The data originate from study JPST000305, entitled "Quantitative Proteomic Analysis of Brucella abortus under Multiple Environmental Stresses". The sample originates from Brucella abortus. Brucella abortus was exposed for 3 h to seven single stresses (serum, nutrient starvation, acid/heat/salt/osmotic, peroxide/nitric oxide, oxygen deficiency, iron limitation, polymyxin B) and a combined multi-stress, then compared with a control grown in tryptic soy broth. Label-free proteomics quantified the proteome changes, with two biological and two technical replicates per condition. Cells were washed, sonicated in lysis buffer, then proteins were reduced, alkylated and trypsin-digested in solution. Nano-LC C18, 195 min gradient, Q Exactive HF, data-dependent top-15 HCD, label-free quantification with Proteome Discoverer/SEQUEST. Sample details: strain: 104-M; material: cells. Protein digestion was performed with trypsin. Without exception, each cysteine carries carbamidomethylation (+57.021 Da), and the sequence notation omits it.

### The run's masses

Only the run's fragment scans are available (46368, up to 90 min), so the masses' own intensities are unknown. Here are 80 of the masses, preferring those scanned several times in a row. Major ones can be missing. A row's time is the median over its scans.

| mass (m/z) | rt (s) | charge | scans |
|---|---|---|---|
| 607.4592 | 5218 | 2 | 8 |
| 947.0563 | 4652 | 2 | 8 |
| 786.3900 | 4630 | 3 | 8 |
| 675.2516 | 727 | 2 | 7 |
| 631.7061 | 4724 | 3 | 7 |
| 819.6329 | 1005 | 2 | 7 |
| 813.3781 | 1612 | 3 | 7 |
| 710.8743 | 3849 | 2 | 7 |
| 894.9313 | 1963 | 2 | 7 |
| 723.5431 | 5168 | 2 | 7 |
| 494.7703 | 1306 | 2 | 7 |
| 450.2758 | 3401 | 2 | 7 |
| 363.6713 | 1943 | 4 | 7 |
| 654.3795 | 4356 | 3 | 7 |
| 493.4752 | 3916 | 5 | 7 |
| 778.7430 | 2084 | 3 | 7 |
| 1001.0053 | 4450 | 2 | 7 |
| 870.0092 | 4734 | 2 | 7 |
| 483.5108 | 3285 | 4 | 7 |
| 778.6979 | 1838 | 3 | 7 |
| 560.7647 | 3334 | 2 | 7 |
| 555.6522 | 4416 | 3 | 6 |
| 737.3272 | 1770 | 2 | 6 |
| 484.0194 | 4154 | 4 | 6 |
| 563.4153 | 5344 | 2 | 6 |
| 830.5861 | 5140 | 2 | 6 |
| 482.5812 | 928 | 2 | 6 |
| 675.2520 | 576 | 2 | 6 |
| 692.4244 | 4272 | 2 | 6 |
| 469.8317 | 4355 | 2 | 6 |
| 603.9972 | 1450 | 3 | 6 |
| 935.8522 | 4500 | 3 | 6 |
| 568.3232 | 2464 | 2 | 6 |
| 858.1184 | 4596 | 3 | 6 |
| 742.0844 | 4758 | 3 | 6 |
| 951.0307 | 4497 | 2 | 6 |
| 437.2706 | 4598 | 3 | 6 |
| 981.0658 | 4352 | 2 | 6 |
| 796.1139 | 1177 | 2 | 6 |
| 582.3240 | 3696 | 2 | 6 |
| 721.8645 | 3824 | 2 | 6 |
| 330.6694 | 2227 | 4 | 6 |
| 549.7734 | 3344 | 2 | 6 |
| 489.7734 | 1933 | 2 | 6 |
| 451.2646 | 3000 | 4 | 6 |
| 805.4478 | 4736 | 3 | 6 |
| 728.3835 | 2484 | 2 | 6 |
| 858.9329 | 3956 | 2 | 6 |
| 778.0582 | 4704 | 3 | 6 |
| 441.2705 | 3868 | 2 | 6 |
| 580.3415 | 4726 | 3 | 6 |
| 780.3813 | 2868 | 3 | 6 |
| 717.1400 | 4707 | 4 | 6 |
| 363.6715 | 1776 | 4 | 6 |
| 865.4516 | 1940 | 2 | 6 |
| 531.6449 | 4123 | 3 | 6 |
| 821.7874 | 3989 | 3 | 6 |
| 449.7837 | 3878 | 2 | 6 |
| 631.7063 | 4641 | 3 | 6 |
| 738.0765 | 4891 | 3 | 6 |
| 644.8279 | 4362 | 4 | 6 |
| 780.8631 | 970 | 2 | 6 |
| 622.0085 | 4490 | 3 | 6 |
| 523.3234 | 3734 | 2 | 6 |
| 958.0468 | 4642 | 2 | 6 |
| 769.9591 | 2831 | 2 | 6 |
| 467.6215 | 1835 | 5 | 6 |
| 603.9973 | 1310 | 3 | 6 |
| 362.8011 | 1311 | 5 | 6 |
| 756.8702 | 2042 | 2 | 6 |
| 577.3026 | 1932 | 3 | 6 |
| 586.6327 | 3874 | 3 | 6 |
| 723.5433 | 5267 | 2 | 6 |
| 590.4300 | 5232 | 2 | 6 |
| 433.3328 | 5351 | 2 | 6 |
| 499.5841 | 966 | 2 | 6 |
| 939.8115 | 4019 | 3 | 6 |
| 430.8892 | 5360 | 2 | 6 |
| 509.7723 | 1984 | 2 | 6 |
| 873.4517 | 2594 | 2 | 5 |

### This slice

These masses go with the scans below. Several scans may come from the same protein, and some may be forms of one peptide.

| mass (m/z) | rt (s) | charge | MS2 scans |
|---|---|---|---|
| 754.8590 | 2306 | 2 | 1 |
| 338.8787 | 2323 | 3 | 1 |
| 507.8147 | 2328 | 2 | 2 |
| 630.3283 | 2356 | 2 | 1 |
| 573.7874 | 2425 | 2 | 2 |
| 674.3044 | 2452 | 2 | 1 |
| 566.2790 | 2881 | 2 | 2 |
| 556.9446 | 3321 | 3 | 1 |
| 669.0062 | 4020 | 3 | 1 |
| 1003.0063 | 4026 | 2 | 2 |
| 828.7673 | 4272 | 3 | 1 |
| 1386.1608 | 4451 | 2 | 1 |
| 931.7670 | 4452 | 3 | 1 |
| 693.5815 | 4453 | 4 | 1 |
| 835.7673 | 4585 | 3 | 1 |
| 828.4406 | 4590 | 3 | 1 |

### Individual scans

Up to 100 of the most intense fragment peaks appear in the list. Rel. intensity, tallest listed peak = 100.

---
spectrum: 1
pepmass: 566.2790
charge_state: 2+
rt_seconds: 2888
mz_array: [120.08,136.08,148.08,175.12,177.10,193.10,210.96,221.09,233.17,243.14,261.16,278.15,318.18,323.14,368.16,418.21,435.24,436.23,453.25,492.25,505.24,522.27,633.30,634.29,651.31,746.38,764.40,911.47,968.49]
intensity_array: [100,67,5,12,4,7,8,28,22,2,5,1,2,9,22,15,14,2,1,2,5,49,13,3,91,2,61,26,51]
Plausible peptides:
- YGFIESPYR 99%
Protein: DNA-directed RNA polymerase subunit beta (rpoB, Q57CP8)
Annotated peaks:
immonium F	120.08
immonium Y	136.08
y1	175.12
a2	193.10
b2	221.09
int FI-CO	233.17
int IE	243.14
int FI	261.16
int GFI	318.18
b3	368.16
y3-NH3	418.21
y3	435.24
y4-NH3	505.24
y4	522.27
y5-H2O	633.30
y5-NH3	634.29
y5	651.31
y6-H2O	746.38
y6	764.40
y7	911.47
y8	968.49

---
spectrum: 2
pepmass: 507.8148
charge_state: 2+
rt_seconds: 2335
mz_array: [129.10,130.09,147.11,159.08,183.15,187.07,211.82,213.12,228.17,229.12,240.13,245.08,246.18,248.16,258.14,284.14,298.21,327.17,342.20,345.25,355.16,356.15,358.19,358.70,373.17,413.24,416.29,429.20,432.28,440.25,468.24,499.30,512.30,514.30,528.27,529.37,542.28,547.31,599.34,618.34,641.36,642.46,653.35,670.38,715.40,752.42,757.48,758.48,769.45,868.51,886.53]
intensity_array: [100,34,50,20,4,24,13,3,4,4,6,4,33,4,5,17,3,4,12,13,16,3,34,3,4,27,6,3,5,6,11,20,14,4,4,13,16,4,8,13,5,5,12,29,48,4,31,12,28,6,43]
Plausible peptides:
- KEDILAVVK 99%
Protein: DNA-directed RNA polymerase subunit beta (rpoB, Q57CP8)
Annotated peaks:
y1-H2O	129.10
y1-NH3	130.09
y1	147.11
y2-H2O	228.17
int DI	229.12
b2-H2O	240.13
int ED	245.08
y2	246.18
b2	258.14
int ILA	298.21
int DIL	342.20
y3	345.25
b3-H2O	355.16
b3-NH3	356.15
b3	373.17
int DILA	413.24
y4	416.29
b4-H2O	468.24
p-NH3^2	499.30
y5	529.37
b5	599.34
y6	642.46
b6-NH3	653.35
b6	670.38
b7-NH3	752.42
y7	757.48
b7	769.45
b8	868.51
y8	886.53

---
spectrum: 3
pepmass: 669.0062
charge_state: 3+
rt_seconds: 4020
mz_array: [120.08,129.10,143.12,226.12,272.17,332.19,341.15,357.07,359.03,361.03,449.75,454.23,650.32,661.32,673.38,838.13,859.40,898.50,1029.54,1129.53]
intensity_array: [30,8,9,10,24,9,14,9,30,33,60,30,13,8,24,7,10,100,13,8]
Plausible peptides:
- MSSIEIDTVMPQDLINAK 90%
Protein: DNA-directed RNA polymerase subunit beta (rpoB, Q57CP8)
Annotated peaks:
y1-H2O	129.10
int PQ	226.12
y3	332.19
int PQD	341.15
y8^2	449.75
int PQDL	454.23
b6	661.32
y6	673.38
b8-H2O	859.40
y8	898.50
y9	1029.54

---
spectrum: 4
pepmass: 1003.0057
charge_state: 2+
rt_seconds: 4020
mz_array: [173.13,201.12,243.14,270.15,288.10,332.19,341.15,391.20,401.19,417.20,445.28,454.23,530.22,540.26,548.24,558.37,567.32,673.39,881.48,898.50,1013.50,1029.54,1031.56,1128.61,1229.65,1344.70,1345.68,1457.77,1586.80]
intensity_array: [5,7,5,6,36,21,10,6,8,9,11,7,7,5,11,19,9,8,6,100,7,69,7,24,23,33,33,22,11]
Same neutral mass as scan 3, at another charge and at about the same time. Recurring here: scan 3's y3, y6, y8 and y9.
Plausible peptides:
- MSSIEIDTVMPQDLINAK 99%
Protein: DNA-directed RNA polymerase subunit beta (rpoB, Q57CP8)
Annotated peaks:
y2-NH3	201.12
int IE	243.14
b3-H2O	288.10
y3	332.19
int PQD	341.15
b4-H2O	401.19
int SSIE	417.20
y4	445.28
int PQDL	454.23
b5-H2O	530.22
b5	548.24
y5	558.37
int PQDLI	567.32
y6	673.39
y8-NH3	881.48
y8	898.50
y9	1029.54
y10	1128.61
y11	1229.65
y12	1344.70
y13	1457.77
y14	1586.80

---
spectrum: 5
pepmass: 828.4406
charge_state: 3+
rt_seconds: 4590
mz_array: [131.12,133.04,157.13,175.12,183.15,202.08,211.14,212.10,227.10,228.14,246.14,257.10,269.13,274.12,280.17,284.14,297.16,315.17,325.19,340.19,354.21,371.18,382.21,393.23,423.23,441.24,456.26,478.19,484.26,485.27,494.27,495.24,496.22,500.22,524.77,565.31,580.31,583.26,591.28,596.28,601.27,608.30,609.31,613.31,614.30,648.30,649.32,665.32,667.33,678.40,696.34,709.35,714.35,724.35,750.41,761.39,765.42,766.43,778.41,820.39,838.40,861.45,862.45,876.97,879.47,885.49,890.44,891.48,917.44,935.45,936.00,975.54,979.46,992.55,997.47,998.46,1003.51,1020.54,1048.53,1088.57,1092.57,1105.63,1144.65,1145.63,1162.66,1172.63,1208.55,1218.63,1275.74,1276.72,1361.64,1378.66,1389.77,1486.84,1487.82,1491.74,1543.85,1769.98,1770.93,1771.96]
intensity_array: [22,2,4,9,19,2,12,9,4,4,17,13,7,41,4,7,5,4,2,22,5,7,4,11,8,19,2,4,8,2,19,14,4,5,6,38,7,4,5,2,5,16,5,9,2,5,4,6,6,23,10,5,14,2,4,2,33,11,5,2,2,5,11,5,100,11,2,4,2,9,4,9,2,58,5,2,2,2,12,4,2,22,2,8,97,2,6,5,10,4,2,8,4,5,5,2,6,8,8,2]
Plausible peptides:
- ICPIETPEGPNIGLINSLATFAR 99%
Protein: DNA-directed RNA polymerase subunit beta (rpoB, Q57CP8)
Annotated peaks:
immonium C(cam)	133.04
y1	175.12
int PI-CO	183.15
int NS	202.08
int PI	211.14
int PN	212.10
int PE	227.10
int NI	228.14
int GPN	269.13
b2	274.12
int INS	315.17
int PNI	325.19
int PIE	340.19
b3	371.18
int GPNI	382.21
y3	393.23
int PIET	441.24
a4	456.26
b4	484.26
y4	494.27
int CPIE	500.22
y5	565.31
int PEGPNI	608.30
b5	613.31
int PIETPE	667.33
y6	678.40
b6-H2O	696.34
b6	714.35
y7	765.42
y8-H2O	861.45
y8-NH3	862.45
y17-NH3^2	876.97
y8	879.47
y17^2	885.49
y18^2	936.00
y9-NH3	975.54
b9-H2O	979.46
y9	992.55
b9	997.47
y10	1105.63
y11-H2O	1144.65
y11-NH3	1145.63
y11	1162.66
b11	1208.55
y12	1275.74
b13-NH3	1361.64
b13	1378.66
y13	1389.77
y14	1486.84
b14	1491.74
y15	1543.85
y17	1769.98

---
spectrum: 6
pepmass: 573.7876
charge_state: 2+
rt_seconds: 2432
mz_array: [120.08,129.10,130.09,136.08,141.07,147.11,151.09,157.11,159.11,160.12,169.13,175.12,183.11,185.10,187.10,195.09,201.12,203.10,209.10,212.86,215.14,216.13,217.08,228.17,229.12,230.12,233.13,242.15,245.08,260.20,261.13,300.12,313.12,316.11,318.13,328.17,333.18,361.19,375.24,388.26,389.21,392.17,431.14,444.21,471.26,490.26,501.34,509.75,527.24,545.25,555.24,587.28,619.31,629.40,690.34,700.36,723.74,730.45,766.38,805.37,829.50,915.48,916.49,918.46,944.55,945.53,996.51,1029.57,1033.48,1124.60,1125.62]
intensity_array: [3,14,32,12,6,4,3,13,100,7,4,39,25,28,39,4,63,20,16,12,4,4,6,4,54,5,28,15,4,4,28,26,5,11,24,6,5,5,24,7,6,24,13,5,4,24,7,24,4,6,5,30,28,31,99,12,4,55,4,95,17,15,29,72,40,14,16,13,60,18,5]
Plausible peptides:
- LDLDAEDTVR 99%
Protein: DNA-directed RNA polymerase subunit beta (rpoB, Q57CP8)
Annotated peaks:
a2	201.12
b2	229.12
int DAE	316.11
y3	375.24
int DAED	431.14
y4	490.26
y5	619.31
y6	690.34
y7	805.37
y8	918.46
y9	1033.48

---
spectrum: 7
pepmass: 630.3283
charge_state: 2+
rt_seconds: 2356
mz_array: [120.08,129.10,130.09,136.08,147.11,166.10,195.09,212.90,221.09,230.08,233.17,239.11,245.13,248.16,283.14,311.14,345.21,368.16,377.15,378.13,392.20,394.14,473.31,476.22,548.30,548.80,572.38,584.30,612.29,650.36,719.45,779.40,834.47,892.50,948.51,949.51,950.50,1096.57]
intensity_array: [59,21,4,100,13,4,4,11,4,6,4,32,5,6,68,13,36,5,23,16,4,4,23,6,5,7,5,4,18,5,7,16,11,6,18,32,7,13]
Against scan 1, this peptide measures about 128.10 Da heavier. Recurring here: that scan's b2 and b3. Shifted by that mass: scan 1's y4 to 650.36 (y5 here), y5 to 779.40 (y6 here), y6 to 892.50 (y7 here), y8 to 1096.57 (y9 here).
Plausible peptides:
- YGFIESPYRK 90%
Protein: DNA-directed RNA polymerase subunit beta (rpoB, Q57CP8)
Annotated peaks:
immonium F	120.08
y1-H2O	129.10
y1-NH3	130.09
immonium Y	136.08
y1	147.11
b2	221.09
b3	368.16
y9^2	548.80
y5	650.36
y6	779.40
y7	892.50
y9	1096.57
Looks chimeric with: YFNDFVKPTK [z=2] - y2 248.16, b2 311.14, y3 345.21, y5 572.38, y6 719.45, y7 834.47, y8 948.51

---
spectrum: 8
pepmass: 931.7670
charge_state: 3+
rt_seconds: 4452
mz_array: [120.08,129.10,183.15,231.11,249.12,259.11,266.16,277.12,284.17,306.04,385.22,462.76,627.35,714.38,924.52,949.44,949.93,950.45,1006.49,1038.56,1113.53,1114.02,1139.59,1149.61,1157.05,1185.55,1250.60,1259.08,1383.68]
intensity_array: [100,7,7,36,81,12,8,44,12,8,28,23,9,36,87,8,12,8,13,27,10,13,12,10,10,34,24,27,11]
Plausible peptides:
- EFFGSSQLSQFMDQTNPLSEITHK and a sodium ion in place of a proton (+21.982 Da), position not fixed by the fragments 90%
Protein: DNA-directed RNA polymerase subunit beta (rpoB, Q57CP8)
Annotated peaks:
immonium F	120.08
y1-H2O	129.10
a2	249.12
b2-H2O	259.11
y2-H2O	266.16
b2	277.12
y2	284.17
y3	385.22
y8^2	462.76
y5	627.35
y6	714.38
y8	924.52
y16^2	949.44
y9	1038.56
y19^2	1113.53
y10	1139.59
y20^2	1157.05
y21^2	1185.55
y22-NH3^2	1250.60
y22^2	1259.08

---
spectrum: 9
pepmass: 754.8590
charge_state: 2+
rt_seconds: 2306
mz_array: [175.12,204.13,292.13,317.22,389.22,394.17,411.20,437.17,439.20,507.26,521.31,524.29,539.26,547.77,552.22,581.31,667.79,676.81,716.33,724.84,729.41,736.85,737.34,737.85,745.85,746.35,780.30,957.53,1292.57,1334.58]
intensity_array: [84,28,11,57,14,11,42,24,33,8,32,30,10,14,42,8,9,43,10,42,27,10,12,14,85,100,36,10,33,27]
Plausible peptides: unknown

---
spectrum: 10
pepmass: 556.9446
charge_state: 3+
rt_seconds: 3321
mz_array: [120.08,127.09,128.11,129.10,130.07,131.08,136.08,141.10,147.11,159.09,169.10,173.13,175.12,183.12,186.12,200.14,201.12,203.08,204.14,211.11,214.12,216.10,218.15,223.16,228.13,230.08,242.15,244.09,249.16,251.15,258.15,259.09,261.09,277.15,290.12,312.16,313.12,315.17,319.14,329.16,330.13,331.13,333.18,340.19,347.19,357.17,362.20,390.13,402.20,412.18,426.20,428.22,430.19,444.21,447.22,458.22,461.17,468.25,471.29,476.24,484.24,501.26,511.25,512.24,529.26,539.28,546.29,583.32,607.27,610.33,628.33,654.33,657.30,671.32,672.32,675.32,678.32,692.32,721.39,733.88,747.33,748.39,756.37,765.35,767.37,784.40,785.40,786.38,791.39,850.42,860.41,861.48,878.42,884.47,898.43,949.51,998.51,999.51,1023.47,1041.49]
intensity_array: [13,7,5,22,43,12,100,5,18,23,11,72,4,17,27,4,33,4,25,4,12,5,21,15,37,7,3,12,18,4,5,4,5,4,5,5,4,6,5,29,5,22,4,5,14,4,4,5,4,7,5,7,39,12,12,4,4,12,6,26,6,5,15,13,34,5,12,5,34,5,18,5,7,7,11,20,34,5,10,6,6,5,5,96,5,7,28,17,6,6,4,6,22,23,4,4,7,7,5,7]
Plausible peptides:
- VTNDVVYLSAMEEAK 99%
Protein: DNA-directed RNA polymerase subunit beta (rpoB, Q57CP8)
Annotated peaks:
y1-H2O	129.10
immonium Y	136.08
y1	147.11
a2	173.13
y2-H2O	200.14
b2	201.12
int AM	203.08
int TN	216.10
y2	218.15
int ND	230.08
int YL-CO	249.16
int EE	259.09
int ME	261.09
int YL	277.15
int SAM	290.12
b3	315.17
int TND	331.13
y3	347.19
int MEE	390.13
a4	402.20
b4-H2O	412.18
int NDVV	428.22
b4	430.19
y4-H2O	458.22
int AMEE	461.17
y4	476.24
a5	501.26
b5-H2O	511.25
b5-NH3	512.24
b5	529.26
y5	607.27
b6-H2O	610.33
b6	628.33
y6	678.32
y7-H2O	747.33
y7	765.35
b7	791.39
y8-H2O	860.41
y8	878.42
y9-H2O	1023.47
y9	1041.49

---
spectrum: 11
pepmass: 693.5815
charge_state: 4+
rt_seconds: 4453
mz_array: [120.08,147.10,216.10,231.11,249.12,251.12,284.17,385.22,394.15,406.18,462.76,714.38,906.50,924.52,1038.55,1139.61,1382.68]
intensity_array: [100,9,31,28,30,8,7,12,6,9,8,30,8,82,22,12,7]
Compared with scan 8, the neutral mass is about 21.98 Da lighter. Shared peaks include that scan's y2, y3, y6, y8, y8^2, y9 and y10.
Plausible peptides:
- EFFGSSQLSQFMDQTNPLSEITHK 90%
Protein: DNA-directed RNA polymerase subunit beta (rpoB, Q57CP8)
Annotated peaks:
immonium F	120.08
int SQ	216.10
a2	249.12
y2	284.17
y3	385.22
int FMD	394.15
b3-H2O	406.18
y8^2	462.76
y6	714.38
y8-H2O	906.50
y8	924.52
y9	1038.55
y10	1139.61
y12	1382.68

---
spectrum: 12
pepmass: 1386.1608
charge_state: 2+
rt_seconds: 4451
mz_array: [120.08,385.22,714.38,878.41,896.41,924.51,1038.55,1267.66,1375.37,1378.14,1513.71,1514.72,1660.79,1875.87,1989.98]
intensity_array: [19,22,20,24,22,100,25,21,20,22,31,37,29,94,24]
Same neutral mass as scan 11, at another charge and at about the same time. The peaks in common include that scan's y3, y6, y8 and y9.
Plausible peptides:
- EFFGSSQLSQFMDQTNPLSEITHK 90%
Protein: DNA-directed RNA polymerase subunit beta (rpoB, Q57CP8)
Annotated peaks:
immonium F	120.08
y3	385.22
y6	714.38
b8-H2O	878.41
b8	896.41
y8	924.51
y9	1038.55
y11	1267.66
y13	1513.71
y13 13C	1514.72
y14	1660.79
y16	1875.87

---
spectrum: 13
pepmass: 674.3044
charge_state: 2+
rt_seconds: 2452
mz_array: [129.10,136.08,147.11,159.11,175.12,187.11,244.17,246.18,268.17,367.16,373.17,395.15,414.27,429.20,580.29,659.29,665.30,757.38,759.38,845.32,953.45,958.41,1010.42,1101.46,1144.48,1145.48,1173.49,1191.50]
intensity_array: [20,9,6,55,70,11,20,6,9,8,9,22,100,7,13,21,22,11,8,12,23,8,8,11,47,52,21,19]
Plausible peptides:
- SVGELMENQYR with a sodium ion in place of a proton (+21.982 Da) (unlocalised) 90%
Protein: DNA-directed RNA polymerase subunit beta (rpoB, Q57CP8)
Annotated peaks:
immonium Y	136.08
a2	159.11
y1	175.12
b2	187.11
a4	367.16
b4	395.15
y4	580.29
p-H2O^2	665.30
y7	953.45
b9	1010.42
y9-NH3	1144.48
a10	1145.48
b10	1173.49

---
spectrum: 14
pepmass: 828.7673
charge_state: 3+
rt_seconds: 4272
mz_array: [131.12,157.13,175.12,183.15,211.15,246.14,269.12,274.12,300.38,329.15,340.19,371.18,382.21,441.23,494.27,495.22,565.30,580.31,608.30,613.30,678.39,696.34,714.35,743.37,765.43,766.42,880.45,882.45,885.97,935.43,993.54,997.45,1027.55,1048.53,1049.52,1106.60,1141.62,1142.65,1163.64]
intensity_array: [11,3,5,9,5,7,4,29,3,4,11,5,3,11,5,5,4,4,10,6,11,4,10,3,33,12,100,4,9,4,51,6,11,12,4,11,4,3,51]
Against scan 5, this peptide measures about 0.98 Da heavier. Recurring here: that scan's b2, b3, b5, b6, y1, y4, y6 and y7. Shifted by that mass, divided by the ion's charge: that scan's y8 to 880.45, y9 to 993.54, y11 to 1163.64, y17^2 to 885.97.
Plausible peptides:
- ICPIETPEGPNIGLIN[Deamidated]SLATFAR 98%
Protein: DNA-directed RNA polymerase subunit beta (rpoB, Q57CP8)
Annotated peaks:
y1	175.12
int PI-CO	183.15
int PI	211.15
int GPN	269.12
b2	274.12
int PIE	340.19
b3	371.18
int PIET	441.23
y4	494.27
int PEGPN	495.22
int PEGPNI	608.30
b5	613.30
y6	678.39
b6-H2O	696.34
b6	714.35
y7	765.43
y8	880.45
y17^2	885.97
y9	993.54
y11	1163.64

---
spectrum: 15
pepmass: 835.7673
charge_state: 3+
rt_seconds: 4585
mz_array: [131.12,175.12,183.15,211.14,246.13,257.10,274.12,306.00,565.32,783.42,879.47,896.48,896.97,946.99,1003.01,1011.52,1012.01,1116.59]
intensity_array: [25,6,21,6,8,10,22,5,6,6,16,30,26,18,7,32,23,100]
Plausible peptides:
- ICPIETPEGPNIGLINSLATFAR with a sodium ion in place of a proton (+21.982 Da) (unlocalised) 40%
- something else 60%
Protein: DNA-directed RNA polymerase subunit beta (rpoB, Q57CP8), if the peptide is right
Annotated peaks:
y1	175.12
int PI-CO	183.15
int PI	211.14
a2	246.13
b2	274.12
y5	565.32
y8	879.47
y17^2	896.48
y18^2	946.99
y19-NH3^2	1003.01
y19^2	1011.52
y21^2	1116.59

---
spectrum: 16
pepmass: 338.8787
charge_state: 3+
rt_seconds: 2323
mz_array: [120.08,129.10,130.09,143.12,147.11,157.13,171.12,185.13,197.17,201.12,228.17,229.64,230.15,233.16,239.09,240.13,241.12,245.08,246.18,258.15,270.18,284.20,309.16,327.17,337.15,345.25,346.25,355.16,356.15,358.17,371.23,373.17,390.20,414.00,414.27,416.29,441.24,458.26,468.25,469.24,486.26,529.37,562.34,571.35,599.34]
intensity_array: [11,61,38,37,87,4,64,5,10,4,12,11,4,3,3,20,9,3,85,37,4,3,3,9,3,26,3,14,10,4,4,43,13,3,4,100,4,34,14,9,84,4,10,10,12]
Same neutral mass as scan 2, in a different charge state and at about the same time. Shared peaks include scan 2's b2, b3, b5, y1, y2, y3, y4 and y5.
Plausible peptides:
- KEDILAVVK 99%
Protein: DNA-directed RNA polymerase subunit beta (rpoB, Q57CP8)
Annotated peaks:
y1-H2O	129.10
y1-NH3	130.09
y1	147.11
int LA-CO	157.13
int LA	185.13
y2-H2O	228.17
a2	230.15
b2-H2O	240.13
b2-NH3	241.12
int ED	245.08
y2	246.18
b2	258.15
int AVV	270.18
int LAV	284.20
y3	345.25
b3-H2O	355.16
b3-NH3	356.15
b3	373.17
y4	416.29
a4	458.26
b4-H2O	468.25
b4	486.26
y5	529.37
a5	571.35
b5	599.34

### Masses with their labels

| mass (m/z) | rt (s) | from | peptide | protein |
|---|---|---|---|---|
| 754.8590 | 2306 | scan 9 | not assigned | - |
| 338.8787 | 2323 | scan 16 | KEDILAVVK | rpoB |
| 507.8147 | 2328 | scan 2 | KEDILAVVK | rpoB |
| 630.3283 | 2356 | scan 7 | YGFIESPYRK | rpoB |
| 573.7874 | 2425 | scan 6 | LDLDAEDTVR | rpoB |
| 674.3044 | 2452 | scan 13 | SVGELMENQYR with a sodium ion in place of a proton (+21.982 Da) (unlocalised) | rpoB |
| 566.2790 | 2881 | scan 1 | YGFIESPYR | rpoB |
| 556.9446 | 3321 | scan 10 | VTNDVVYLSAMEEAK | rpoB |
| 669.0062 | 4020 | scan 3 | MSSIEIDTVMPQDLINAK | rpoB |
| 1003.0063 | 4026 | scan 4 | MSSIEIDTVMPQDLINAK | rpoB |
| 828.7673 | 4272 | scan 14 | ICPIETPEGPNIGLIN[Deamidated]SLATFAR | rpoB |
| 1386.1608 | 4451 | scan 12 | EFFGSSQLSQFMDQTNPLSEITHK | rpoB |
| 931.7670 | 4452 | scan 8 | EFFGSSQLSQFMDQTNPLSEITHK and a sodium ion in place of a proton (+21.982 Da), position not fixed by the fragments | rpoB |
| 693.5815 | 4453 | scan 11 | EFFGSSQLSQFMDQTNPLSEITHK | rpoB |
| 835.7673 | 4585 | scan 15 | ICPIETPEGPNIGLINSLATFAR + a sodium ion in place of a proton (+21.982 Da) (site open) (only a guess) | rpoB, if the peptide is right |
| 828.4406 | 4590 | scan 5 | ICPIETPEGPNIGLINSLATFAR | rpoB |

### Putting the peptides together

- Scans 1, 2, 3, 4, 5, 6, 7, 8, 10, 11, 12, 13, 14 and 16: 9 peptides of DNA-directed RNA polymerase subunit beta (rpoB, Q57CP8). These scans cover residues 419-428, 432-440, 465-475, 489-506, 514-537, 568-590, 594-603 and 609-623 of its 1377 residues. Scan 15 may belong here too.